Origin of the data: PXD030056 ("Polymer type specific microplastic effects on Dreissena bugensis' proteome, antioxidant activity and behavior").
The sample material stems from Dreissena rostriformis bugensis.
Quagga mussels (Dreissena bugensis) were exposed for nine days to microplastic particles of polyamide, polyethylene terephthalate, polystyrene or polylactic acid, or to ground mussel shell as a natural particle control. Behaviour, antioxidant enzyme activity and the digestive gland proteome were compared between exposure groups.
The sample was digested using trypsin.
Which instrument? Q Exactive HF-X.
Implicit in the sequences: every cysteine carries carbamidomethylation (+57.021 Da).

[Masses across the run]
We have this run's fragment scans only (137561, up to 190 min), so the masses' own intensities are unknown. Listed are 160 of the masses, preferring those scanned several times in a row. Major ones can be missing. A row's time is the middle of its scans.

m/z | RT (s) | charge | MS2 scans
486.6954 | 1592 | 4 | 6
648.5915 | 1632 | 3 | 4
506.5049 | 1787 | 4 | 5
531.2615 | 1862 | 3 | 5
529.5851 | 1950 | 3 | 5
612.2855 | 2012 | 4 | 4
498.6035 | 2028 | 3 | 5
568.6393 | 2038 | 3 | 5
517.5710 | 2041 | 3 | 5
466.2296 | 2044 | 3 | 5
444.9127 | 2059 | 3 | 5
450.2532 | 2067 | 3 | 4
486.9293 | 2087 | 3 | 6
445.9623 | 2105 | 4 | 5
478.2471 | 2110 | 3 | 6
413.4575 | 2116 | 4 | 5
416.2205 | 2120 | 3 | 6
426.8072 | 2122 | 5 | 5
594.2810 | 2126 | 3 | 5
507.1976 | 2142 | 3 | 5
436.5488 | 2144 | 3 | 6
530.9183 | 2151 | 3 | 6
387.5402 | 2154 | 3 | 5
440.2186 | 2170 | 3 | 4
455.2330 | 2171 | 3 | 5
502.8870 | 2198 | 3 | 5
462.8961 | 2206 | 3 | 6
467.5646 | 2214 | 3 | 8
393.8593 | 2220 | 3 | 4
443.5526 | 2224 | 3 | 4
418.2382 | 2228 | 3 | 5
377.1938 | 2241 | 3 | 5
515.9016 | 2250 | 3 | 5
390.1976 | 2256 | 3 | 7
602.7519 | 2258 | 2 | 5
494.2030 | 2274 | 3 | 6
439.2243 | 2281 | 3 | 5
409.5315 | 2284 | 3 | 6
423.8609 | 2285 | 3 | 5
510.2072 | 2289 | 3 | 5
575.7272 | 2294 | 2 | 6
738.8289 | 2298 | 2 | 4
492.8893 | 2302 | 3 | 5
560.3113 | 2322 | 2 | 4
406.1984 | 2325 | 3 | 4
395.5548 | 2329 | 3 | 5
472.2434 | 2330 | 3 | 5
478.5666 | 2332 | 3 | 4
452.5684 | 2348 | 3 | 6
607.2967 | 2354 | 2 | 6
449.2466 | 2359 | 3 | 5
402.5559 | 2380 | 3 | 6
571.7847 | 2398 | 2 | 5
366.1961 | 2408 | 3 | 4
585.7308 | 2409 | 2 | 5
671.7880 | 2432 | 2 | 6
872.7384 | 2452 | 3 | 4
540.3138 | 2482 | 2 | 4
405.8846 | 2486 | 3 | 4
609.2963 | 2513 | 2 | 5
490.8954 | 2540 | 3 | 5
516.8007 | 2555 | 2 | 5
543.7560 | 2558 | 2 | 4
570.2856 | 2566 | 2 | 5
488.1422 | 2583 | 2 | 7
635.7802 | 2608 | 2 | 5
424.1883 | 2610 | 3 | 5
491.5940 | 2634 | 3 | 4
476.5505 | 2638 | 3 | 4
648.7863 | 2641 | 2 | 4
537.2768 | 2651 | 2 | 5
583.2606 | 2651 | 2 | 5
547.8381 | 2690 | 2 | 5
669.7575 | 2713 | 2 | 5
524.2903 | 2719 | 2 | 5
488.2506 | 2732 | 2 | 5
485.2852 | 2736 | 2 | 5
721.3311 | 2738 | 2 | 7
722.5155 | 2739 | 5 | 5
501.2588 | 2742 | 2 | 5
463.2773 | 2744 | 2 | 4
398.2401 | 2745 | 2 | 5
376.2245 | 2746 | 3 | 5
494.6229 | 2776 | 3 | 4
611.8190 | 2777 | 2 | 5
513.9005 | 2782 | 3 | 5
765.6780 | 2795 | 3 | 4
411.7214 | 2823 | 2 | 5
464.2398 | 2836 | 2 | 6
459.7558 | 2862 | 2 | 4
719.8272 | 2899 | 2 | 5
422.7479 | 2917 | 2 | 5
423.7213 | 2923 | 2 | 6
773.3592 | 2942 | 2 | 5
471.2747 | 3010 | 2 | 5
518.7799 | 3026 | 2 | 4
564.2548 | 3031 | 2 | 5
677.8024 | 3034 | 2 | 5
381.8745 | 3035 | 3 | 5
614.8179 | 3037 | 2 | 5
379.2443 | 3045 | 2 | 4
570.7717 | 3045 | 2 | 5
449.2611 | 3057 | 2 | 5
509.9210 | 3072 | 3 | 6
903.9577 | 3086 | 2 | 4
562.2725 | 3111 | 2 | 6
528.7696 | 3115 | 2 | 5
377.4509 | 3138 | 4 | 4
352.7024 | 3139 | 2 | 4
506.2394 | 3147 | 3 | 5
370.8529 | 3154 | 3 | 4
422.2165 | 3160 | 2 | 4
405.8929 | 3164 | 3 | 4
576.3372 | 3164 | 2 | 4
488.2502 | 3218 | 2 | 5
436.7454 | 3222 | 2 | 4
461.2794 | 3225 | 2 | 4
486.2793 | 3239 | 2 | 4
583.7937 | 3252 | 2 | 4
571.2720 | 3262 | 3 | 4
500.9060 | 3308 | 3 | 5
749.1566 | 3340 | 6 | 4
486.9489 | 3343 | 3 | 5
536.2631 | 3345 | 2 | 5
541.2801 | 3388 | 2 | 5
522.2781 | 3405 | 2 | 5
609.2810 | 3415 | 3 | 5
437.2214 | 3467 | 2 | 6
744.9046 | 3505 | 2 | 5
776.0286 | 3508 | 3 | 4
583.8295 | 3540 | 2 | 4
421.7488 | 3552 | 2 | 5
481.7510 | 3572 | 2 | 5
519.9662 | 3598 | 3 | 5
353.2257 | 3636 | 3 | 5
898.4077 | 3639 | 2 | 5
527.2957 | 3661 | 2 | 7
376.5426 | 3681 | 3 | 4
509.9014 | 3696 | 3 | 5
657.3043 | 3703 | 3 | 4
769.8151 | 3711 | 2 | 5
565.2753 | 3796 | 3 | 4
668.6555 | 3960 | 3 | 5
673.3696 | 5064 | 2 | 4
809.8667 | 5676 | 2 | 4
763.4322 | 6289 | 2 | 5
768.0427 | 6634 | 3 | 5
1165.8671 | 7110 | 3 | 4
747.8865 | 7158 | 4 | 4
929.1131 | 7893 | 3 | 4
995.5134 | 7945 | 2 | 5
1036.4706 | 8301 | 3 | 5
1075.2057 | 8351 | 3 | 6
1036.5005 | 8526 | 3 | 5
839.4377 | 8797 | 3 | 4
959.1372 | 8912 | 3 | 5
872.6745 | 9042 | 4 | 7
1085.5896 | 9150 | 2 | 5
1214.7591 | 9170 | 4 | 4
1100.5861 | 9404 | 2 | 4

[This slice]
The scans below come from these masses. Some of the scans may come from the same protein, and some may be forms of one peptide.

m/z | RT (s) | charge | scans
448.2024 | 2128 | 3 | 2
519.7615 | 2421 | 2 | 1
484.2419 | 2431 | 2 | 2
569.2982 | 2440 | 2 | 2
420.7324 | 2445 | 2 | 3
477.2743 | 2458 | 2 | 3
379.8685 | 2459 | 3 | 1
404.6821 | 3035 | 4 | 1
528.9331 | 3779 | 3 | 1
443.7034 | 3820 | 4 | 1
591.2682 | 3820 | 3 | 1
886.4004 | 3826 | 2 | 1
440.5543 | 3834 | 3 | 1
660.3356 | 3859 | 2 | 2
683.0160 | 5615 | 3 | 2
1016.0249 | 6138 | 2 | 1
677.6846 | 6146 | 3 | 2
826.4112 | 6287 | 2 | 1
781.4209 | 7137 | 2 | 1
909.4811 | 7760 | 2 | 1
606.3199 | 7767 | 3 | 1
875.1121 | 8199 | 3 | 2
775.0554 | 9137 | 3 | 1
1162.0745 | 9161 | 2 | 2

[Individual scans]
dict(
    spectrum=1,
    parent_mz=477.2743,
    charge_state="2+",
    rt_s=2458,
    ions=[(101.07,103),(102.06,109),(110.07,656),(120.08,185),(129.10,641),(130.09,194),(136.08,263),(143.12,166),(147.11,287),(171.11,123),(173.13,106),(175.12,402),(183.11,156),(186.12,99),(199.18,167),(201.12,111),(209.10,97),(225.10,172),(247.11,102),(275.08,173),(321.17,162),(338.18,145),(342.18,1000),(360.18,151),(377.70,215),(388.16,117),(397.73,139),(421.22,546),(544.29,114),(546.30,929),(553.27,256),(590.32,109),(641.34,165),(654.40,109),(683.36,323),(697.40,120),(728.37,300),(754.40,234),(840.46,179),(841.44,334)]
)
Assignment: LGEGVTHLK
Confidence: 0.75
Source protein: Sorbitol dehydrogenase (DPMN_051094, A0A9D4HMZ2, Dreissena polymorpha), if the peptide is right
Assigned peaks: 102.06 -> imm. E; 110.07 -> imm. H; 129.10 -> y1-H2O; 130.09 -> y1-NH3; 143.12 -> a2; 147.11 -> y1; 171.11 -> b2; 654.40 -> y6; 840.46 -> y8

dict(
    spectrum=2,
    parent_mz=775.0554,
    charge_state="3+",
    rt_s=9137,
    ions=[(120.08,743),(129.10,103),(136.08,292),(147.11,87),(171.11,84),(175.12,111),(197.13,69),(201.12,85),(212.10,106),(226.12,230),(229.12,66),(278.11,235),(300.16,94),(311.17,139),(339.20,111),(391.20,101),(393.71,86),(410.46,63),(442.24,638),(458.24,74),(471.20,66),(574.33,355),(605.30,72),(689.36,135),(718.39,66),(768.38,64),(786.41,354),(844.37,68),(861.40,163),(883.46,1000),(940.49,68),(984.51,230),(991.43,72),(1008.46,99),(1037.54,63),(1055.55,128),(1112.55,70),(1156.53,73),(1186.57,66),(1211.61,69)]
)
Assignment: YNLCPNVFFLATPPDSGALAR
Confidence: 0.99
Source protein: Sorbitol dehydrogenase (DPMN_051094, A0A9D4HMZ2, Dreissena polymorpha)
Assigned peaks: 120.08 -> imm. F; 136.08 -> imm. Y; 175.12 -> y1; 212.10 -> int PN; 278.11 -> b2; 311.17 -> int PNV; 391.20 -> b3; 393.71 -> y8²⁺; 442.24 -> y9²⁺; 458.24 -> int PNVF; 574.33 -> y6; 689.36 -> y7; 718.39 -> int PNVFFL; 786.41 -> y8; 844.37 -> b7-NH3; 861.40 -> b7; 883.46 -> y9; 984.51 -> y10; 991.43 -> b8-NH3; 1008.46 -> b8; 1037.54 -> y11-H2O; 1055.55 -> y11

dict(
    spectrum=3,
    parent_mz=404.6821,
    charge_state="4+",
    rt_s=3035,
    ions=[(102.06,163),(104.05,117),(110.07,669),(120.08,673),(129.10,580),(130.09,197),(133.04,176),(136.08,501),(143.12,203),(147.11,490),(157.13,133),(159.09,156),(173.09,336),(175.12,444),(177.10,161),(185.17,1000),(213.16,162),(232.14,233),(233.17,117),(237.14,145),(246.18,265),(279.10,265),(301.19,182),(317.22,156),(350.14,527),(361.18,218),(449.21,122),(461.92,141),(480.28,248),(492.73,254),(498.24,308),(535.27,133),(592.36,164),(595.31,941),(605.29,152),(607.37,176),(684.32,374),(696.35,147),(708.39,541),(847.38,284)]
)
Assignment: ICGSDVHYWHEGR
Confidence: 0.99
Source protein: Sorbitol dehydrogenase (DPMN_051094, A0A9D4HMZ2, Dreissena polymorpha)
Assigned peaks: 102.06 -> imm. E; 110.07 -> imm. H; 133.04 -> imm. C(cam); 136.08 -> imm. Y; 159.09 -> imm. W; 175.12 -> y1; 232.14 -> y2; 361.18 -> y3; 492.73 -> y7²⁺; 498.24 -> y4; 684.32 -> y5; 847.38 -> y6

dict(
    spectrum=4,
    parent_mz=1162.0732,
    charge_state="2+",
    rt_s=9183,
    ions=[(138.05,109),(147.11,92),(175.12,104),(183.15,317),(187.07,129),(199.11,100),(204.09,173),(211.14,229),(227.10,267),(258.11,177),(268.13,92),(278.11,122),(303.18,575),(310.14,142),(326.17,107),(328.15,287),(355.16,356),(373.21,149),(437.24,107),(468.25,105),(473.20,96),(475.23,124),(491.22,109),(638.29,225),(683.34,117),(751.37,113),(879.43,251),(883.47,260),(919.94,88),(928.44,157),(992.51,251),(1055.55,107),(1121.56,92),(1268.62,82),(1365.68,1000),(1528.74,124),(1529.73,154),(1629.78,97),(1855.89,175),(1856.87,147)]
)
The same neutral mass as scan 2, at another charge. Recurring here: that scan's b2, y1, y9 and y11.
Assignment: YNLCPNVFFLATPPDSGALAR
Confidence: 0.60
Source protein: Sorbitol dehydrogenase (DPMN_051094, A0A9D4HMZ2, Dreissena polymorpha), if the peptide is right
Assigned peaks: 175.12 -> y1; 278.11 -> b2; 883.47 -> y9; 1055.55 -> y11; 1268.62 -> b10

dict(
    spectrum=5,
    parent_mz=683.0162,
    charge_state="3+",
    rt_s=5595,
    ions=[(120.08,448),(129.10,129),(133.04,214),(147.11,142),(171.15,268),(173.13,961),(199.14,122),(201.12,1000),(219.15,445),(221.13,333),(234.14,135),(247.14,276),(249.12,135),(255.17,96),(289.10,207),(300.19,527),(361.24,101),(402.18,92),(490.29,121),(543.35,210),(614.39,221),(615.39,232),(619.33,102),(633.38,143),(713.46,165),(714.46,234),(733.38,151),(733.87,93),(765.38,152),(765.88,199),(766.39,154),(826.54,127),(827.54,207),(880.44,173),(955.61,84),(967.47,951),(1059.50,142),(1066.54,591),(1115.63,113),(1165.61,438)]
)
Assignment: FVVTAPM[Oxidation]LLGHECSGVVSK
Confidence: 0.90
Source protein: Sorbitol dehydrogenase (DPMN_051094, A0A9D4HMZ2, Dreissena polymorpha)
Assigned peaks: 120.08 -> imm. F; 129.10 -> y1-H2O; 133.04 -> imm. C(cam); 147.11 -> y1; 219.15 -> a2; 234.14 -> y2; 247.14 -> b2; 733.38 -> y14-CH4SO²⁺; 765.38 -> y14²⁺; 765.88 -> y14²⁺ 13C; 1059.50 -> y10
Probable second peptide in the scan: SIVVSNFEETIK (2+), giving 201.12 -> b2; 300.19 -> b3; 361.24 -> y3; 490.29 -> y4; 619.33 -> y5; 880.44 -> y7; 967.47 -> y8; 1066.54 -> y9; 1165.61 -> y10

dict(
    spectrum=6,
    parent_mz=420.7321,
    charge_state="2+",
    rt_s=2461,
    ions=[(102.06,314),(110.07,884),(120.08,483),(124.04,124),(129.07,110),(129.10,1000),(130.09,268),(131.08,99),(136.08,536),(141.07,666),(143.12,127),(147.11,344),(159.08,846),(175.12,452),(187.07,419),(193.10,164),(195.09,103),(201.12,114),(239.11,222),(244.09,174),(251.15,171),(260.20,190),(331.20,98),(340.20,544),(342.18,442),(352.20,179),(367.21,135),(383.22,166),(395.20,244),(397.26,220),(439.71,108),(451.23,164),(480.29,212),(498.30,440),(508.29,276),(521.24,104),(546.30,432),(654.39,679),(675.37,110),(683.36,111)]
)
Assignment: GEGVTHLK
Confidence: 0.99
Source protein: Sorbitol dehydrogenase (DPMN_051094, A0A9D4HMZ2, Dreissena polymorpha)
Assigned peaks: 102.06 -> imm. E; 110.07 -> imm. H; 129.10 -> y1-H2O; 130.09 -> y1-NH3; 147.11 -> y1; 159.08 -> a2; 187.07 -> b2; 244.09 -> b3; 260.20 -> y2; 352.20 -> int THL; 383.22 -> y7-H2O²⁺; 395.20 -> int GVTH; 397.26 -> y3; 480.29 -> y4-H2O; 498.30 -> y4; 654.39 -> y6

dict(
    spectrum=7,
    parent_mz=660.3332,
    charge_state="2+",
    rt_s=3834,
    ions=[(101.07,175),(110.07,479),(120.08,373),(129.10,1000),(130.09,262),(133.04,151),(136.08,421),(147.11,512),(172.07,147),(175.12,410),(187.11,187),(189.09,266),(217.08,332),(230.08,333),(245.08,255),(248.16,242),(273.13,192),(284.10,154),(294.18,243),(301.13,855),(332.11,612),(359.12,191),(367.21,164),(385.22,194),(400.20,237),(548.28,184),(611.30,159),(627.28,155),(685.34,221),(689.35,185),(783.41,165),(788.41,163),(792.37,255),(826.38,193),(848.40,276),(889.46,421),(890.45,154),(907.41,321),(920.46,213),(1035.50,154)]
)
Assignment: YHVHGADFVFK
Confidence: 0.99
Source protein: Sorbitol dehydrogenase (DPMN_051094, A0A9D4HMZ2, Dreissena polymorpha)
Assigned peaks: 110.07 -> imm. H; 120.08 -> imm. F; 129.10 -> y1-H2O; 130.09 -> y1-NH3; 136.08 -> imm. Y; 147.11 -> y1; 273.13 -> a2; 294.18 -> y2; 301.13 -> b2; 400.20 -> b3; 783.41 -> y7; 920.46 -> y8

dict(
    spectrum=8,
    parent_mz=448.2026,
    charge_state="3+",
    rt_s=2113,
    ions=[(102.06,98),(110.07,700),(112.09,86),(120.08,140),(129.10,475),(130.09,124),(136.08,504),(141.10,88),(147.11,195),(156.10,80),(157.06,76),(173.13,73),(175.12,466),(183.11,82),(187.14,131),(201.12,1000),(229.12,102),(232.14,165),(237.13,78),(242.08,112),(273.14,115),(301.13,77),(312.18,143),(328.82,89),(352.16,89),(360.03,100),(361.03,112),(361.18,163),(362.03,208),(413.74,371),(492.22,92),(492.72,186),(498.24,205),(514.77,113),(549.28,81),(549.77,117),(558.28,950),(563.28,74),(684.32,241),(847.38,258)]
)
Against scan 3, this peptide measures about 273.11 Da lighter. The peaks in common include that scan's y1, y2, y3, y4, y5, y6 and y7²⁺.
Assignment: GSDVHYWHEGR
Confidence: 0.99
Source protein: Sorbitol dehydrogenase (DPMN_051094, A0A9D4HMZ2, Dreissena polymorpha)
Assigned peaks: 102.06 -> imm. E; 110.07 -> imm. H; 112.09 -> imm. R-NH3; 136.08 -> imm. Y; 175.12 -> y1; 232.14 -> y2; 242.08 -> b3-H2O; 352.16 -> int DVH; 361.18 -> y3; 492.72 -> y7²⁺; 498.24 -> y4; 684.32 -> y5; 847.38 -> y6

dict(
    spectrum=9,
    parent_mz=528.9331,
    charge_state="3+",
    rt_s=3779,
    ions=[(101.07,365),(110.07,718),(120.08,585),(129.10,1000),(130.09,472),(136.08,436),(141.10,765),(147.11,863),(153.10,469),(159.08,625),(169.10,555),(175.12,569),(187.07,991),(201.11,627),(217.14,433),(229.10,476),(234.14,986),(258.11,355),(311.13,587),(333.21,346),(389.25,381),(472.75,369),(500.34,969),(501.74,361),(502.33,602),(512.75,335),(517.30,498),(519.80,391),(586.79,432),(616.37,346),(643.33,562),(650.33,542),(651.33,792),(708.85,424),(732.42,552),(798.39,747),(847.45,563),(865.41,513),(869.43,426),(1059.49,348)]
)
Compared with scan 5, the neutral mass is about 462.25 Da lighter. Recurring here: scan 5's y1, y2 and y10.
Assignment: APMLLGHECSGVVSK
Confidence: 0.99
Source protein: Sorbitol dehydrogenase (DPMN_051094, A0A9D4HMZ2, Dreissena polymorpha)
Assigned peaks: 110.07 -> imm. H; 129.10 -> y1-H2O; 130.09 -> y1-NH3; 141.10 -> a2; 147.11 -> y1; 169.10 -> b2; 234.14 -> y2; 333.21 -> y3; 501.74 -> y9²⁺; 586.79 -> y11²⁺; 643.33 -> y12²⁺; 708.85 -> y13²⁺; 865.41 -> y8; 1059.49 -> y10

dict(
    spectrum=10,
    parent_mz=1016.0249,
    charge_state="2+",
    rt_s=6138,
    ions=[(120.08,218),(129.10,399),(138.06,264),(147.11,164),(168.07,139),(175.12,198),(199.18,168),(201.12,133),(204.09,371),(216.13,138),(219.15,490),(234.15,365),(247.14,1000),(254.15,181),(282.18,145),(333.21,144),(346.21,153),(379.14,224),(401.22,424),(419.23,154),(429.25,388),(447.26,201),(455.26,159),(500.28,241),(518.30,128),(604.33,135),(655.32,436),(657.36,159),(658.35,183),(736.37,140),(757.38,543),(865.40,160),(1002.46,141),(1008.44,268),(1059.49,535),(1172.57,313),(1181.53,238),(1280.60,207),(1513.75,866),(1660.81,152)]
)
Compared with scan 5, this peptide measures about 15.99 Da lighter. The peaks in common include scan 5's b2, y1, y2 and y10. Shifted by that mass, divided by the ion's charge: that scan's y14²⁺ to 757.38.
Assignment: FVVTAPMLLGHECSGVVSK
Confidence: 0.99
Source protein: Sorbitol dehydrogenase (DPMN_051094, A0A9D4HMZ2, Dreissena polymorpha)
Assigned peaks: 120.08 -> imm. F; 129.10 -> y1-H2O; 147.11 -> y1; 201.12 -> int VT; 216.13 -> y2-H2O; 219.15 -> a2; 234.15 -> y2; 247.14 -> b2; 333.21 -> y3; 346.21 -> b3; 429.25 -> b4-H2O; 447.26 -> b4; 455.26 -> int PMLL; 500.28 -> b5-H2O; 518.30 -> b5; 736.37 -> y7; 757.38 -> y14²⁺; 865.40 -> y8; 1002.46 -> y9; 1059.49 -> y10; 1172.57 -> y11; 1513.75 -> y14

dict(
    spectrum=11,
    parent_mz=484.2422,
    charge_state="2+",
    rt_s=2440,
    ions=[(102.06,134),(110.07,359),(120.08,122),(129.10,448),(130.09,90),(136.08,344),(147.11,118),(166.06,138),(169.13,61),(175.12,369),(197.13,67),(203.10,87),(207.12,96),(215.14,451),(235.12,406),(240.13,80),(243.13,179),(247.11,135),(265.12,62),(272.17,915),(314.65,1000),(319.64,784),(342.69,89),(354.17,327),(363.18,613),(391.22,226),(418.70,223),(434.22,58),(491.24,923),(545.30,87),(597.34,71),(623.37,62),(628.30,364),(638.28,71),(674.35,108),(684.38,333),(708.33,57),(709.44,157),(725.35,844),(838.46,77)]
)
Assignment: IEPHGVCR
Confidence: 0.99
Source protein: Sorbitol dehydrogenase (DPMN_051094, A0A9D4HMZ2, Dreissena polymorpha)
Assigned peaks: 102.06 -> imm. E; 110.07 -> imm. H; 175.12 -> y1; 207.12 -> int PH-CO; 215.14 -> a2; 235.12 -> int PH; 243.13 -> b2; 314.65 -> y5²⁺; 363.18 -> y6²⁺; 418.70 -> y7-H2O²⁺; 434.22 -> y3; 491.24 -> y4; 628.30 -> y5; 725.35 -> y6

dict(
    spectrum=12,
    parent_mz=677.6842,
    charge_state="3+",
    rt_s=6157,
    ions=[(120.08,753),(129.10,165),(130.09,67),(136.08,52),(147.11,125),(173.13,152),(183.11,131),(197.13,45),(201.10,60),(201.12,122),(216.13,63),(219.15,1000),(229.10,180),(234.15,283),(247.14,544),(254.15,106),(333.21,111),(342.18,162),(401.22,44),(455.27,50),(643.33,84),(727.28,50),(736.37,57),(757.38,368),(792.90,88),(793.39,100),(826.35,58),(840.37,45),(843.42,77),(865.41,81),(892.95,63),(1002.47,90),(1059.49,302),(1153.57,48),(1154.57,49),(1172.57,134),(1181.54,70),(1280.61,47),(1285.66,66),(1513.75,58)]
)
Same neutral mass as scan 10, in a different charge state and at about the same time. Shared peaks include that scan's y3, y7, y8, y9, y10, y11, y14 and y14²⁺.
Assignment: FVVTAPMLLGHECSGVVSK
Confidence: 0.99
Source protein: Sorbitol dehydrogenase (DPMN_051094, A0A9D4HMZ2, Dreissena polymorpha)
Assigned peaks: 120.08 -> imm. F; 129.10 -> y1-H2O; 130.09 -> y1-NH3; 147.11 -> y1; 173.13 -> int VT-CO; 183.11 -> int VT-H2O; 201.10 -> int PM-CO; 201.12 -> int VT; 216.13 -> y2-H2O; 219.15 -> a2; 229.10 -> int PM; 234.15 -> y2; 247.14 -> b2; 333.21 -> y3; 342.18 -> int PML; 455.27 -> int PMLL; 643.33 -> y12²⁺; 736.37 -> y7; 757.38 -> y14²⁺; 792.90 -> y15²⁺; 793.39 -> y15²⁺ 13C; 843.42 -> y16²⁺; 865.41 -> y8; 892.95 -> y17²⁺; 1002.47 -> y9; 1059.49 -> y10; 1154.57 -> y11-H2O; 1172.57 -> y11; 1285.66 -> y12; 1513.75 -> y14

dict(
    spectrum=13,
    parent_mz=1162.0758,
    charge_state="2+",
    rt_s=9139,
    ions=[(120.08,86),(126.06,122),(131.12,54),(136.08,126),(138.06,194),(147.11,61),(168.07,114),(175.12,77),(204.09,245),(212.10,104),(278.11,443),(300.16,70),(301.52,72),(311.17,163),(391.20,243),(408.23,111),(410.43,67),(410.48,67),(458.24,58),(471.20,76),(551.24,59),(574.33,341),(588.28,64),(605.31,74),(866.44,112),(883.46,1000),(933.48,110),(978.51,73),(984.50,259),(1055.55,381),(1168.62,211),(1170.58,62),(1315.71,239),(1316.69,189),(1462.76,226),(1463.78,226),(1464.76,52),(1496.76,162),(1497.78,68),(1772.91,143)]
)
The same neutral mass as scan 2, at another charge and at about the same time. Recurring here: scan 2's b2, b3, y1, y6, y9, y10 and y11.
Assignment: YNLCPNVFFLATPPDSGALAR
Confidence: 0.99
Source protein: Sorbitol dehydrogenase (DPMN_051094, A0A9D4HMZ2, Dreissena polymorpha)
Assigned peaks: 120.08 -> imm. F; 136.08 -> imm. Y; 175.12 -> y1; 212.10 -> int PN; 278.11 -> b2; 311.17 -> int PNV; 391.20 -> b3; 408.23 -> int FFL; 458.24 -> int PNVF; 471.20 -> int CPNV; 551.24 -> b4; 574.33 -> y6; 605.31 -> int PNVFF; 866.44 -> y9-NH3; 883.46 -> y9; 984.50 -> y10; 1055.55 -> y11; 1168.62 -> y12; 1315.71 -> y13; 1462.76 -> y14; 1463.78 -> y14 13C; 1772.91 -> y17

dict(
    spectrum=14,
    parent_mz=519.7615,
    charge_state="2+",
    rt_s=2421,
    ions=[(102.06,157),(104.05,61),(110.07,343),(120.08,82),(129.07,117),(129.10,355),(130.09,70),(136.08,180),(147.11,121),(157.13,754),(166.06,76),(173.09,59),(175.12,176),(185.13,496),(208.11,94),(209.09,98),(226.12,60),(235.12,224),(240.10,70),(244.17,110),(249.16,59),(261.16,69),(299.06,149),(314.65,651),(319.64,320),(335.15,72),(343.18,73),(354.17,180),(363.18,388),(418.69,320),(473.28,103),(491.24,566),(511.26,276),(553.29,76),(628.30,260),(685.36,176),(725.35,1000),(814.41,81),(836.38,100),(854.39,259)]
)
Compared with scan 11, this peptide measures about 71.04 Da heavier. Shared peaks include that scan's y1, y4, y5, y5²⁺, y6 and y6²⁺.
Assignment: AIEPHGVCR
Confidence: 0.99
Source protein: Sorbitol dehydrogenase (DPMN_051094, A0A9D4HMZ2, Dreissena polymorpha)
Assigned peaks: 102.06 -> imm. E; 110.07 -> imm. H; 157.13 -> a2; 175.12 -> y1; 185.13 -> b2; 235.12 -> int PH; 314.65 -> y5²⁺; 335.15 -> y2; 363.18 -> y6²⁺; 418.69 -> y7-H2O²⁺; 491.24 -> y4; 628.30 -> y5; 725.35 -> y6; 836.38 -> y7-H2O; 854.39 -> y7

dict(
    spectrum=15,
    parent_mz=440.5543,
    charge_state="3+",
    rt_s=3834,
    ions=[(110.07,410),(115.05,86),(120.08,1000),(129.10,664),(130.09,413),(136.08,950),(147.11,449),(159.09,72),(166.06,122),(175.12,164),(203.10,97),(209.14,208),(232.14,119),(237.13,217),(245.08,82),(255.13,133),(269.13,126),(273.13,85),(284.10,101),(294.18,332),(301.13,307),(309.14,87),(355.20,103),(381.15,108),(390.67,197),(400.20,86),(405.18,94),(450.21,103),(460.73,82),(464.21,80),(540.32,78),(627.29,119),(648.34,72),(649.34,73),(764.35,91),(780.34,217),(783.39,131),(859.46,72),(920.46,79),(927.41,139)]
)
The same neutral mass as scan 7, in a different charge state and at about the same time. Recurring here: scan 7's b2, b3, y1, y2 and y8.
Assignment: YHVHGADFVFK
Confidence: 0.99
Source protein: Sorbitol dehydrogenase (DPMN_051094, A0A9D4HMZ2, Dreissena polymorpha)
Assigned peaks: 110.07 -> imm. H; 120.08 -> imm. F; 129.10 -> y1-H2O; 130.09 -> y1-NH3; 136.08 -> imm. Y; 147.11 -> y1; 209.14 -> int HV-CO; 237.13 -> int HV; 269.13 -> b4²⁺; 273.13 -> a2; 294.18 -> y2; 301.13 -> b2; 381.15 -> int HGAD; 390.67 -> b7²⁺; 400.20 -> b3; 460.73 -> y8²⁺; 464.21 -> b8²⁺; 540.32 -> y4; 780.34 -> b7; 920.46 -> y8; 927.41 -> b8

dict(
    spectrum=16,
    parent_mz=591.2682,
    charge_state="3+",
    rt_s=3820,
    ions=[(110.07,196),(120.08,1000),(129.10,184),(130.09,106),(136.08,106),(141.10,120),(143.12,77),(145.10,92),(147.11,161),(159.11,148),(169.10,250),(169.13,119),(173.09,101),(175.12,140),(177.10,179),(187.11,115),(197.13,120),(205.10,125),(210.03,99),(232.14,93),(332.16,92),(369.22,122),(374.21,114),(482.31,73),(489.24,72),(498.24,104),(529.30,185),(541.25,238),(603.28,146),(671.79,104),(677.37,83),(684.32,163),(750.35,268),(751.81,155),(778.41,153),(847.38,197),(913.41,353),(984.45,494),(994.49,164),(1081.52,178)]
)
Compared with scan 3, this peptide measures about 156.08 Da heavier. Recurring here: that scan's y1, y2, y4, y5 and y6.
Assignment: VGICGSDVHYWHEGR
Confidence: 0.99
Source protein: Sorbitol dehydrogenase (DPMN_051094, A0A9D4HMZ2, Dreissena polymorpha)
Assigned peaks: 110.07 -> imm. H; 129.10 -> a2; 136.08 -> imm. Y; 175.12 -> y1; 232.14 -> y2; 498.24 -> y4; 684.32 -> y5; 751.81 -> y12²⁺; 847.38 -> y6; 984.45 -> y7

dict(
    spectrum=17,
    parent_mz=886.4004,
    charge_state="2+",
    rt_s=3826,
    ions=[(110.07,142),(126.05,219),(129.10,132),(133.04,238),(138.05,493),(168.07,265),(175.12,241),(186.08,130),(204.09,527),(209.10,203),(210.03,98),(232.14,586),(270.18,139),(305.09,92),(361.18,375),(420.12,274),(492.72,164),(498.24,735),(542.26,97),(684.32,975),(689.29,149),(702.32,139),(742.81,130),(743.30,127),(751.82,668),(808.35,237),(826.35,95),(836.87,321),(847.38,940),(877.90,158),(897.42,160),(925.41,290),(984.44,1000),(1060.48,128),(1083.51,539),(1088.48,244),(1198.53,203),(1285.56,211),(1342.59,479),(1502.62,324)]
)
Same neutral mass as scan 16, in a different charge state and at about the same time. Recurring here: scan 16's y1, y2, y4, y5, y6, y7 and y12²⁺.
Assignment: VGICGSDVHYWHEGR
Confidence: 0.99
Source protein: Sorbitol dehydrogenase (DPMN_051094, A0A9D4HMZ2, Dreissena polymorpha)
Assigned peaks: 110.07 -> imm. H; 129.10 -> a2; 133.04 -> imm. C(cam); 175.12 -> y1; 232.14 -> y2; 270.18 -> b3; 305.09 -> int CGS; 361.18 -> y3; 420.12 -> int CGSD; 492.72 -> y7²⁺; 498.24 -> y4; 542.26 -> y8²⁺; 684.32 -> y5; 689.29 -> b7; 742.81 -> y12-H2O²⁺; 743.30 -> y12-NH3²⁺; 751.82 -> y12²⁺; 808.35 -> y13²⁺; 836.87 -> y14²⁺; 847.38 -> y6; 877.90 -> precursor-NH3²⁺; 897.42 -> a9; 925.41 -> b9; 984.44 -> y7; 1060.48 -> a10; 1083.51 -> y8; 1088.48 -> b10; 1198.53 -> y9; 1285.56 -> y10; 1342.59 -> y11; 1502.62 -> y12

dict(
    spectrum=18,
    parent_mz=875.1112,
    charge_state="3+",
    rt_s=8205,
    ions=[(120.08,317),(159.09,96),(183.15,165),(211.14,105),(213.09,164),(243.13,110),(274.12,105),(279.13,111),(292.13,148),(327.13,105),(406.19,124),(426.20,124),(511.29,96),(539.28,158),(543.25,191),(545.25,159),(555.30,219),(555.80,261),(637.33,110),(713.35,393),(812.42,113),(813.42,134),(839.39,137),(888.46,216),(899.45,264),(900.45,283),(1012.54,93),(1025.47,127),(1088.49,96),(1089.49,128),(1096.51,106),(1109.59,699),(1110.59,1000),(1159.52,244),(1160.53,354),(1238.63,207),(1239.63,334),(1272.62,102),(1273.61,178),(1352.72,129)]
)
Assignment: LPDNVSFEEGALIEPLSVGLHACR
Confidence: 0.99
Source protein: Sorbitol dehydrogenase (DPMN_051094, A0A9D4HMZ2, Dreissena polymorpha)
Assigned peaks: 120.08 -> imm. F; 183.15 -> a2; 211.14 -> b2; 213.09 -> int PD; 243.13 -> int IE; 327.13 -> int PDN; 406.19 -> y3; 426.20 -> int PDNV; 511.29 -> a5; 539.28 -> b5; 543.25 -> y4; 555.30 -> y10²⁺; 555.80 -> y10²⁺ 13C; 713.35 -> y6; 812.42 -> y7; 899.45 -> y8; 900.45 -> y8 13C; 1012.54 -> y9; 1088.49 -> b10; 1089.49 -> b10 13C; 1109.59 -> y10; 1159.52 -> b11; 1238.63 -> y11; 1272.62 -> b12

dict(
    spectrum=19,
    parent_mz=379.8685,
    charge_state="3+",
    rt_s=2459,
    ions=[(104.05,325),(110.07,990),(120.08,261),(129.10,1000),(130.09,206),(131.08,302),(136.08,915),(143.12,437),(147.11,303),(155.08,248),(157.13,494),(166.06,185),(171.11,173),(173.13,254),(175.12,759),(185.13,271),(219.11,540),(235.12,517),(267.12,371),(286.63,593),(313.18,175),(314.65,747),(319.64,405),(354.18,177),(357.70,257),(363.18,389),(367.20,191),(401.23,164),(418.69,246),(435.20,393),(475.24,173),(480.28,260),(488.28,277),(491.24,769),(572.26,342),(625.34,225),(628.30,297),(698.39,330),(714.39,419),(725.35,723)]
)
Relative to scan 14, this peptide measures about 99.08 Da heavier. The peaks in common include that scan's y1, y4, y5, y5²⁺, y6 and y6²⁺.
Assignment: VAIEPHGVCR
Confidence: 0.90
Source protein: Sorbitol dehydrogenase (DPMN_051094, A0A9D4HMZ2, Dreissena polymorpha)
Assigned peaks: 110.07 -> imm. H; 143.12 -> a2; 171.11 -> b2; 175.12 -> y1; 314.65 -> y5²⁺; 363.18 -> y6²⁺; 418.69 -> y7-H2O²⁺; 475.24 -> y8-H2O²⁺; 491.24 -> y4; 628.30 -> y5; 725.35 -> y6

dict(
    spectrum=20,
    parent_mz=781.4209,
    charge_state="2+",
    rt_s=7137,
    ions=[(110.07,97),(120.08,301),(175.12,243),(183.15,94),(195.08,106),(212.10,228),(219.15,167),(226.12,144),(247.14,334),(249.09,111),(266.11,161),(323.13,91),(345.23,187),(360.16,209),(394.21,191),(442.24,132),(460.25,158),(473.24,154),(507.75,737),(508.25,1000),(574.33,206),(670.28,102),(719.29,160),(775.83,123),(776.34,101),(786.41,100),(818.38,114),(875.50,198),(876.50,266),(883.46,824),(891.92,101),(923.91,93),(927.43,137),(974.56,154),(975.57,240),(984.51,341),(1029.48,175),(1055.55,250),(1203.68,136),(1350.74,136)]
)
Against scan 13, the neutral mass is about 761.31 Da lighter. The peaks in common include that scan's y1, y6, y9, y10 and y11.
Assignment: VFFLATPPDSGALAR
Confidence: 0.99
Source protein: Sorbitol dehydrogenase (DPMN_051094, A0A9D4HMZ2, Dreissena polymorpha)
Assigned peaks: 120.08 -> imm. F; 175.12 -> y1; 219.15 -> a2; 247.14 -> b2; 394.21 -> b3; 442.24 -> y9²⁺; 574.33 -> y6; 786.41 -> y8; 883.46 -> y9; 984.51 -> y10; 1055.55 -> y11

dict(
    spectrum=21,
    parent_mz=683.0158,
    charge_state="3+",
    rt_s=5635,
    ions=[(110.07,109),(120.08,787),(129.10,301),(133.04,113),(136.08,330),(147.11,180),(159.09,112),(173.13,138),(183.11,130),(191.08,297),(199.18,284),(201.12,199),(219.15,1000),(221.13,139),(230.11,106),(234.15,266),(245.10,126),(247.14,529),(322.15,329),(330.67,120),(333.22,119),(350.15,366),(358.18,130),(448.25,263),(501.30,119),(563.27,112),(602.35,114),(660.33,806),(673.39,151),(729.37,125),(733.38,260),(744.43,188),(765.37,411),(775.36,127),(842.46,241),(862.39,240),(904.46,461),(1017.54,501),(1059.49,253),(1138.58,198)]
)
The same precursor as scan 5. Shared peaks include scan 5's b2, y1, y2, y10 and y14²⁺.
Assignment: FVVTAPM[Oxidation]LLGHECSGVVSK
Confidence: 0.90
Source protein: Sorbitol dehydrogenase (DPMN_051094, A0A9D4HMZ2, Dreissena polymorpha)
Assigned peaks: 110.07 -> imm. H; 120.08 -> imm. F; 129.10 -> y1-H2O; 133.04 -> imm. C(cam); 147.11 -> y1; 219.15 -> a2; 234.15 -> y2; 247.14 -> b2; 333.22 -> y3; 358.18 -> int PM[Oxidation]L; 733.38 -> y14-CH4SO²⁺; 765.37 -> y14²⁺; 1059.49 -> y10
Probable second peptide in the scan: YWLCAATGPSIK (2+), giving 350.15 -> b2; 501.30 -> y5; 602.35 -> y6; 673.39 -> y7; 744.43 -> y8; 904.46 -> y9; 1017.54 -> y10

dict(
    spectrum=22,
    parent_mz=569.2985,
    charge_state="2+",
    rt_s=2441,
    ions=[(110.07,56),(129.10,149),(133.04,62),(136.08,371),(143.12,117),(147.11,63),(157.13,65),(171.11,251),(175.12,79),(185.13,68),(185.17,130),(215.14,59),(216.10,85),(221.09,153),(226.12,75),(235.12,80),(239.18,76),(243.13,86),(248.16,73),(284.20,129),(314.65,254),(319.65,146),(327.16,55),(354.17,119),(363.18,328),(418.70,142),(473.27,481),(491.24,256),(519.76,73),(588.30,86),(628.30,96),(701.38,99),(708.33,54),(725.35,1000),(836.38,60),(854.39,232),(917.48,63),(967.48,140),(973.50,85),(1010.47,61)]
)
Same neutral mass as scan 19, at another charge and at about the same time. Recurring here: that scan's b2, y1, y4, y5, y5²⁺, y6 and y6²⁺.
Assignment: VAIEPHGVCR
Confidence: 0.90
Source protein: Sorbitol dehydrogenase (DPMN_051094, A0A9D4HMZ2, Dreissena polymorpha)
Assigned peaks: 110.07 -> imm. H; 133.04 -> imm. C(cam); 143.12 -> a2; 157.13 -> int AI-CO; 171.11 -> b2; 175.12 -> y1; 185.13 -> int AI; 215.14 -> int IE-CO; 235.12 -> int PH; 243.13 -> int IE; 284.20 -> b3; 314.65 -> y5²⁺; 363.18 -> y6²⁺; 418.70 -> y7-H2O²⁺; 491.24 -> y4; 519.76 -> y9²⁺; 628.30 -> y5; 708.33 -> y6-NH3; 725.35 -> y6; 836.38 -> y7-H2O; 854.39 -> y7; 967.48 -> y8
Probable second peptide in the scan: YGSQIDPQTK (2+), giving 147.11 -> y1; 221.09 -> b2; 248.16 -> y2; 473.27 -> y4; 588.30 -> y5; 701.38 -> y6; 973.50 -> y9

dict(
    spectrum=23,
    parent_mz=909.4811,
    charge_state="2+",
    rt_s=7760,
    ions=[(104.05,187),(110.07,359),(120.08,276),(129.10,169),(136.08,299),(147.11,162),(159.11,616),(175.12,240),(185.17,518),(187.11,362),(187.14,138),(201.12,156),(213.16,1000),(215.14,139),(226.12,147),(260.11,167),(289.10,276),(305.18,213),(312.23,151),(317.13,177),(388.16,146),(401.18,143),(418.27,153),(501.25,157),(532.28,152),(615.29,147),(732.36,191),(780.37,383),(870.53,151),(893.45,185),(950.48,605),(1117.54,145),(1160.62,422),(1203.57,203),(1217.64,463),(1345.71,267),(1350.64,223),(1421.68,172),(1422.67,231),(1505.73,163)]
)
Assignment: VLVCGAGPIGLCAMLSAK isolated at M+1
Confidence: 0.99
Source protein: Sorbitol dehydrogenase (DPMN_051094, A0A9D4HMZ2, Dreissena polymorpha)
Assigned peaks: 104.05 -> imm. M; 129.10 -> y1-H2O; 147.11 -> y1; 185.17 -> a2; 201.12 -> y2-NH3; 213.16 -> b2; 226.12 -> int AGP; 260.11 -> int VC; 289.10 -> int CGA; 305.18 -> y3; 312.23 -> b3; 317.13 -> int VCG; 388.16 -> int VCGA; 418.27 -> y4; 532.28 -> y10²⁺; 780.37 -> y7; 950.48 -> y9; 1160.62 -> y11; 1217.64 -> y12; 1345.71 -> y14; 1505.73 -> y15

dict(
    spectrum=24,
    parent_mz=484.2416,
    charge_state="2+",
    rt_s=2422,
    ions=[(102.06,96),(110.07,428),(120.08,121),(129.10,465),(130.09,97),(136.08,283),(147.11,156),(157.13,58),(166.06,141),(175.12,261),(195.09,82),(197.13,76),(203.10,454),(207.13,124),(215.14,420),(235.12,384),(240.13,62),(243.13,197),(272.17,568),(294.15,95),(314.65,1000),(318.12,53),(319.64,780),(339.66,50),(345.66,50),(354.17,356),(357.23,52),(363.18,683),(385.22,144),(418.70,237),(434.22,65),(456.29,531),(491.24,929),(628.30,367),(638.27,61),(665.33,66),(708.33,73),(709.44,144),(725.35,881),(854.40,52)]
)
The same precursor as scan 11 and at about the same time. Recurring here: scan 11's b2, y1, y3, y4, y5, y5²⁺, y6 and y6²⁺.
Assignment: IEPHGVCR
Confidence: 0.99
Source protein: Sorbitol dehydrogenase (DPMN_051094, A0A9D4HMZ2, Dreissena polymorpha)
Assigned peaks: 102.06 -> imm. E; 110.07 -> imm. H; 175.12 -> y1; 195.09 -> int HG; 207.13 -> int PH-CO; 215.14 -> a2; 235.12 -> int PH; 243.13 -> b2; 294.15 -> int HGV; 314.65 -> y5²⁺; 318.12 -> y2-NH3; 363.18 -> y6²⁺; 418.70 -> y7-H2O²⁺; 434.22 -> y3; 491.24 -> y4; 628.30 -> y5; 708.33 -> y6-NH3; 725.35 -> y6; 854.40 -> y7

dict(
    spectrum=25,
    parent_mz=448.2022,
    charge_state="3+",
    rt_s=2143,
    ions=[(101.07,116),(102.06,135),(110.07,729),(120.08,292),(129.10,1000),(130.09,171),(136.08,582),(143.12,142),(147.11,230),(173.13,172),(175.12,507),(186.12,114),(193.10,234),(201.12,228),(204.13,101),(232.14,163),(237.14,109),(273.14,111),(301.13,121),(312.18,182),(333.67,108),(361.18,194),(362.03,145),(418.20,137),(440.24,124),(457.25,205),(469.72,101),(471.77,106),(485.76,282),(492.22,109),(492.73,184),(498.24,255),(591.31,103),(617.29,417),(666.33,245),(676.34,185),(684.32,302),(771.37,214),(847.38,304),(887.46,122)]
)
The same precursor as scan 8. The peaks in common include that scan's y1, y2, y3, y4, y5, y6 and y7²⁺.
Assignment: GSDVHYWHEGR
Confidence: 0.99
Source protein: Sorbitol dehydrogenase (DPMN_051094, A0A9D4HMZ2, Dreissena polymorpha)
Assigned peaks: 102.06 -> imm. E; 110.07 -> imm. H; 136.08 -> imm. Y; 175.12 -> y1; 232.14 -> y2; 361.18 -> y3; 492.73 -> y7²⁺; 498.24 -> y4; 684.32 -> y5; 847.38 -> y6

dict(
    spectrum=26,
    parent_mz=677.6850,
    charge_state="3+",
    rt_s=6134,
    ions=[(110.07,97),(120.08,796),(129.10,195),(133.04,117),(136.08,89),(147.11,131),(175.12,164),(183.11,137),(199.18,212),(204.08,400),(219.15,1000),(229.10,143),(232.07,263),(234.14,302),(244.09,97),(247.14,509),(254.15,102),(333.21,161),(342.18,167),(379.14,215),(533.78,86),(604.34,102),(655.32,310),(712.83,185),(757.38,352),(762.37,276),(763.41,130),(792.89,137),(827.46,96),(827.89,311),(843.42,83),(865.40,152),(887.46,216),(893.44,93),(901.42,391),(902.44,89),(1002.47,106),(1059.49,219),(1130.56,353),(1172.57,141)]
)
The same neutral mass as scan 10, in a different charge state and at about the same time. The peaks in common include that scan's y1, y2, y3, y8, y9, y10, y11 and y14²⁺.
Assignment: FVVTAPMLLGHECSGVVSK
Confidence: 0.99
Source protein: Sorbitol dehydrogenase (DPMN_051094, A0A9D4HMZ2, Dreissena polymorpha)
Assigned peaks: 110.07 -> imm. H; 120.08 -> imm. F; 129.10 -> y1-H2O; 133.04 -> imm. C(cam); 147.11 -> y1; 219.15 -> a2; 229.10 -> int PM; 234.14 -> y2; 247.14 -> b2; 333.21 -> y3; 342.18 -> int PML; 757.38 -> y14²⁺; 792.89 -> y15²⁺; 843.42 -> y16²⁺; 865.40 -> y8; 1002.47 -> y9; 1059.49 -> y10; 1172.57 -> y11

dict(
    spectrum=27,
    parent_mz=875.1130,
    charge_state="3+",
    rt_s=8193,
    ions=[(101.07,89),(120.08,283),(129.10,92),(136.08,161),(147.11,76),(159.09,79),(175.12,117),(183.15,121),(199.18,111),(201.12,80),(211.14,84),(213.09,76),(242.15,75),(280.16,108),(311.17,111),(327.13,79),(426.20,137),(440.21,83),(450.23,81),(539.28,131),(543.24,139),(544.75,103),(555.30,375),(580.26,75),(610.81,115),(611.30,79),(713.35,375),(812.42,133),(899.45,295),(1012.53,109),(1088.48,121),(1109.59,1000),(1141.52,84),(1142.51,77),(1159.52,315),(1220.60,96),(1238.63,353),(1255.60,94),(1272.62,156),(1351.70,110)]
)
Same precursor as scan 18 and at about the same time. Recurring here: that scan's y4, y6, y7, y8, y9, y10, y10²⁺ and y11.
Assignment: LPDNVSFEEGALIEPLSVGLHACR
Confidence: 0.99
Source protein: Sorbitol dehydrogenase (DPMN_051094, A0A9D4HMZ2, Dreissena polymorpha)
Assigned peaks: 120.08 -> imm. F; 175.12 -> y1; 183.15 -> a2; 201.12 -> int LS; 211.14 -> b2; 213.09 -> int PD; 242.15 -> int GAL; 327.13 -> int PDN; 426.20 -> int PDNV; 440.21 -> b4; 450.23 -> y8²⁺; 539.28 -> b5; 543.24 -> y4; 555.30 -> y10²⁺; 610.81 -> y11-H2O²⁺; 611.30 -> y11-NH3²⁺; 713.35 -> y6; 812.42 -> y7; 899.45 -> y8; 1012.53 -> y9; 1088.48 -> b10; 1109.59 -> y10; 1141.52 -> b11-H2O; 1142.51 -> b11-NH3; 1159.52 -> b11; 1220.60 -> y11-H2O; 1238.63 -> y11; 1255.60 -> y23²⁺; 1272.62 -> b12; 1351.70 -> y12

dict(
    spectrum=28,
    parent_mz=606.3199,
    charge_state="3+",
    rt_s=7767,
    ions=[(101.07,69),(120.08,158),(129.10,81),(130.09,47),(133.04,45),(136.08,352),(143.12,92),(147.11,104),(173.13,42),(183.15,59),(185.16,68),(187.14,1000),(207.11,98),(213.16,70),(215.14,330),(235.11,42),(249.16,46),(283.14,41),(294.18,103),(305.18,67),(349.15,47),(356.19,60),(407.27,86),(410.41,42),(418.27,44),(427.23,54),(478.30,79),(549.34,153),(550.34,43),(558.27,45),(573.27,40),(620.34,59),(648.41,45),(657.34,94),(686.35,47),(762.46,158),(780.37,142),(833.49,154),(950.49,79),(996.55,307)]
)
Assignment: VLVCGAGPIGLCAMLSAK
Confidence: 0.90
Source protein: Sorbitol dehydrogenase (DPMN_051094, A0A9D4HMZ2, Dreissena polymorpha)
Assigned peaks: 129.10 -> y1-H2O; 130.09 -> y1-NH3; 133.04 -> imm. C(cam); 147.11 -> y1; 185.16 -> a2; 213.16 -> b2; 305.18 -> y3; 418.27 -> y4; 620.34 -> y6; 657.34 -> b7; 780.37 -> y7

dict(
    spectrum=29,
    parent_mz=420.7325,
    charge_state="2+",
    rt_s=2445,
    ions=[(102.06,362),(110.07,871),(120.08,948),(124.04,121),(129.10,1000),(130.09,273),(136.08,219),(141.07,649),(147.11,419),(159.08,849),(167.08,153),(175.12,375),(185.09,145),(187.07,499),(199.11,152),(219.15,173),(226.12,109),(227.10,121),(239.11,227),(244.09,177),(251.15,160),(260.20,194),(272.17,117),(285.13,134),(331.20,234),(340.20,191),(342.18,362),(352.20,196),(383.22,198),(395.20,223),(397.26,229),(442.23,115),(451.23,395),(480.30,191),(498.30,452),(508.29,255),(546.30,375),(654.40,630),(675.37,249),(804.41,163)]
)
Same precursor as scan 6 and at about the same time. The peaks in common include that scan's b2, b3, y1, y2, y3, y4 and y6.
Assignment: GEGVTHLK
Confidence: 0.99
Source protein: Sorbitol dehydrogenase (DPMN_051094, A0A9D4HMZ2, Dreissena polymorpha)
Assigned peaks: 102.06 -> imm. E; 110.07 -> imm. H; 129.10 -> y1-H2O; 130.09 -> y1-NH3; 147.11 -> y1; 159.08 -> a2; 187.07 -> b2; 244.09 -> b3; 260.20 -> y2; 352.20 -> int THL; 383.22 -> y7-H2O²⁺; 395.20 -> int GVTH; 397.26 -> y3; 480.30 -> y4-H2O; 498.30 -> y4; 654.40 -> y6

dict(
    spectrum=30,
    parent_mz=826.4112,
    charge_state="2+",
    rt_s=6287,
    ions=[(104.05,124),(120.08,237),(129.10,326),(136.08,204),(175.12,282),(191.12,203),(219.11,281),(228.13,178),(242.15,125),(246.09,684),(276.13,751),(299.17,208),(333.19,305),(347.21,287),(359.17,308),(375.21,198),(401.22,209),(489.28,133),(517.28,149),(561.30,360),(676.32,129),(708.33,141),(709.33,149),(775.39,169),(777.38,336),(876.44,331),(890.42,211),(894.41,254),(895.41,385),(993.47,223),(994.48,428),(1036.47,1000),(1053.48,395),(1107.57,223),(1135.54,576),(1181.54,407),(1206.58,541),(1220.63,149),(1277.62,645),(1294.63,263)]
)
Assignment: AFGVAAVCVTDIDASR
Confidence: 0.99
Source protein: Sorbitol dehydrogenase (DPMN_051094, A0A9D4HMZ2, Dreissena polymorpha)
Assigned peaks: 120.08 -> imm. F; 175.12 -> y1; 191.12 -> a2; 219.11 -> b2; 228.13 -> int GVA; 242.15 -> int VAA; 276.13 -> b3; 299.17 -> int GVAA; 333.19 -> y3; 347.21 -> a4; 359.17 -> int VCV; 375.21 -> b4; 489.28 -> a6; 517.28 -> b6; 561.30 -> y5; 676.32 -> y6; 777.38 -> y7; 876.44 -> y8; 1036.47 -> y9; 1135.54 -> y10; 1206.58 -> y11; 1277.62 -> y12

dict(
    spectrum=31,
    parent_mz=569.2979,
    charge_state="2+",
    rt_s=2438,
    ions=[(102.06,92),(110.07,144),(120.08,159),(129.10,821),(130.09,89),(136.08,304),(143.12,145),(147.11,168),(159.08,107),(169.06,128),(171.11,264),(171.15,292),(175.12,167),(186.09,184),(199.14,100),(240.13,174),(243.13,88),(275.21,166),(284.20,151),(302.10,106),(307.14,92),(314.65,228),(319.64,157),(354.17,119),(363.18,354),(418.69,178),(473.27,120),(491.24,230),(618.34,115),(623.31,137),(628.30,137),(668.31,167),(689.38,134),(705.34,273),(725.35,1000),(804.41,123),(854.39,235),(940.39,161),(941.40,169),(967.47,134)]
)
Same precursor as scan 22 and at about the same time. The peaks in common include that scan's y1, y4, y5, y5²⁺, y6, y6²⁺, y7 and y8.
Assignment: VAIEPHGVCR
Confidence: 0.99
Source protein: Sorbitol dehydrogenase (DPMN_051094, A0A9D4HMZ2, Dreissena polymorpha)
Assigned peaks: 102.06 -> imm. E; 110.07 -> imm. H; 143.12 -> a2; 171.11 -> b2; 175.12 -> y1; 243.13 -> int IE; 284.20 -> b3; 314.65 -> y5²⁺; 363.18 -> y6²⁺; 418.69 -> y7-H2O²⁺; 491.24 -> y4; 628.30 -> y5; 725.35 -> y6; 854.39 -> y7; 967.47 -> y8

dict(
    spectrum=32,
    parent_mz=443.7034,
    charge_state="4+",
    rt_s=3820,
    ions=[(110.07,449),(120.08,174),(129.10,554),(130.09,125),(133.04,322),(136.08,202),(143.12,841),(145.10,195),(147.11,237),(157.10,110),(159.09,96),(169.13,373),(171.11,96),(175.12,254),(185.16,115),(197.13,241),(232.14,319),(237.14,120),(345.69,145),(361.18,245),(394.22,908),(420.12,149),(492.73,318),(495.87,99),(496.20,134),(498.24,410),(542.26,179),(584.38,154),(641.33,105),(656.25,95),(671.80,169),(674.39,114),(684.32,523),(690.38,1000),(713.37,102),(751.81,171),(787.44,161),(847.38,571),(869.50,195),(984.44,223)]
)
Same neutral mass as scan 16, in a different charge state and at about the same time. Shared peaks include scan 16's y1, y2, y4, y5, y6, y7 and y12²⁺.
Assignment: VGICGSDVHYWHEGR
Confidence: 0.99
Source protein: Sorbitol dehydrogenase (DPMN_051094, A0A9D4HMZ2, Dreissena polymorpha)
Assigned peaks: 110.07 -> imm. H; 129.10 -> a2; 133.04 -> imm. C(cam); 136.08 -> imm. Y; 143.12 -> int GI-CO; 157.10 -> b2; 159.09 -> imm. W; 171.11 -> int GI; 175.12 -> y1; 232.14 -> y2; 237.14 -> int VH; 361.18 -> y3; 420.12 -> int CGSD; 492.73 -> y7²⁺; 498.24 -> y4; 542.26 -> y8²⁺; 671.80 -> y11²⁺; 684.32 -> y5; 751.81 -> y12²⁺; 847.38 -> y6; 984.44 -> y7

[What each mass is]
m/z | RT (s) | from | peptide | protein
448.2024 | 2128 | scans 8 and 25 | GSDVHYWHEGR | Sorbitol dehydrogenase (A0A9D4HMZ2)
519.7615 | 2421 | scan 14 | AIEPHGVCR | Sorbitol dehydrogenase (A0A9D4HMZ2)
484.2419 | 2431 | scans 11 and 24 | IEPHGVCR | Sorbitol dehydrogenase (A0A9D4HMZ2)
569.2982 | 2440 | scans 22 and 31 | VAIEPHGVCR | Sorbitol dehydrogenase (A0A9D4HMZ2)
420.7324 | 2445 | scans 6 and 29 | GEGVTHLK | Sorbitol dehydrogenase (A0A9D4HMZ2)
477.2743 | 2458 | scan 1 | LGEGVTHLK (uncertain) | Sorbitol dehydrogenase (A0A9D4HMZ2), if the peptide is right
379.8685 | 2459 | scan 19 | VAIEPHGVCR | Sorbitol dehydrogenase (A0A9D4HMZ2)
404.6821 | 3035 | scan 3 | ICGSDVHYWHEGR | Sorbitol dehydrogenase (A0A9D4HMZ2)
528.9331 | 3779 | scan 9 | APMLLGHECSGVVSK | Sorbitol dehydrogenase (A0A9D4HMZ2)
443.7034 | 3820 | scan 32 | VGICGSDVHYWHEGR | Sorbitol dehydrogenase (A0A9D4HMZ2)
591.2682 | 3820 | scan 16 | VGICGSDVHYWHEGR | Sorbitol dehydrogenase (A0A9D4HMZ2)
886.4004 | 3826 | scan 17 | VGICGSDVHYWHEGR | Sorbitol dehydrogenase (A0A9D4HMZ2)
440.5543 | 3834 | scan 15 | YHVHGADFVFK | Sorbitol dehydrogenase (A0A9D4HMZ2)
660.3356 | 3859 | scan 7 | YHVHGADFVFK | Sorbitol dehydrogenase (A0A9D4HMZ2)
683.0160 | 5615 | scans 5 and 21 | FVVTAPM[Oxidation]LLGHECSGVVSK | Sorbitol dehydrogenase (A0A9D4HMZ2)
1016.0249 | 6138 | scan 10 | FVVTAPMLLGHECSGVVSK | Sorbitol dehydrogenase (A0A9D4HMZ2)
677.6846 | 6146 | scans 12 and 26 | FVVTAPMLLGHECSGVVSK | Sorbitol dehydrogenase (A0A9D4HMZ2)
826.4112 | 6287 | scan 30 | AFGVAAVCVTDIDASR | Sorbitol dehydrogenase (A0A9D4HMZ2)
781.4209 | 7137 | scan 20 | VFFLATPPDSGALAR | Sorbitol dehydrogenase (A0A9D4HMZ2)
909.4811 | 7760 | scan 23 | VLVCGAGPIGLCAMLSAK isolated at M+1 | Sorbitol dehydrogenase (A0A9D4HMZ2)
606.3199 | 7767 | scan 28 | VLVCGAGPIGLCAMLSAK | Sorbitol dehydrogenase (A0A9D4HMZ2)
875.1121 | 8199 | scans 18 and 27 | LPDNVSFEEGALIEPLSVGLHACR | Sorbitol dehydrogenase (A0A9D4HMZ2)
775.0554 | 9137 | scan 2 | YNLCPNVFFLATPPDSGALAR | Sorbitol dehydrogenase (A0A9D4HMZ2)
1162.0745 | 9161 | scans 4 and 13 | YNLCPNVFFLATPPDSGALAR | Sorbitol dehydrogenase (A0A9D4HMZ2)

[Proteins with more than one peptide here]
- Scans 2, 3, 5, 6, 7, 8, 9, 10, 11, 12, 13, 14, 15, 16, 17, 18, 19, 20, 21, 22, 23, 24, 25, 26, 27, 28, 29, 30, 31 and 32: 15 peptides of Sorbitol dehydrogenase (DPMN_051094, A0A9D4HMZ2, Dreissena polymorpha). These scans cover residues 4-18, 23-41, 43-50, 55-64, 74-129 and 139-172 of its 317 residues. Scans 1 and 4 may belong here too.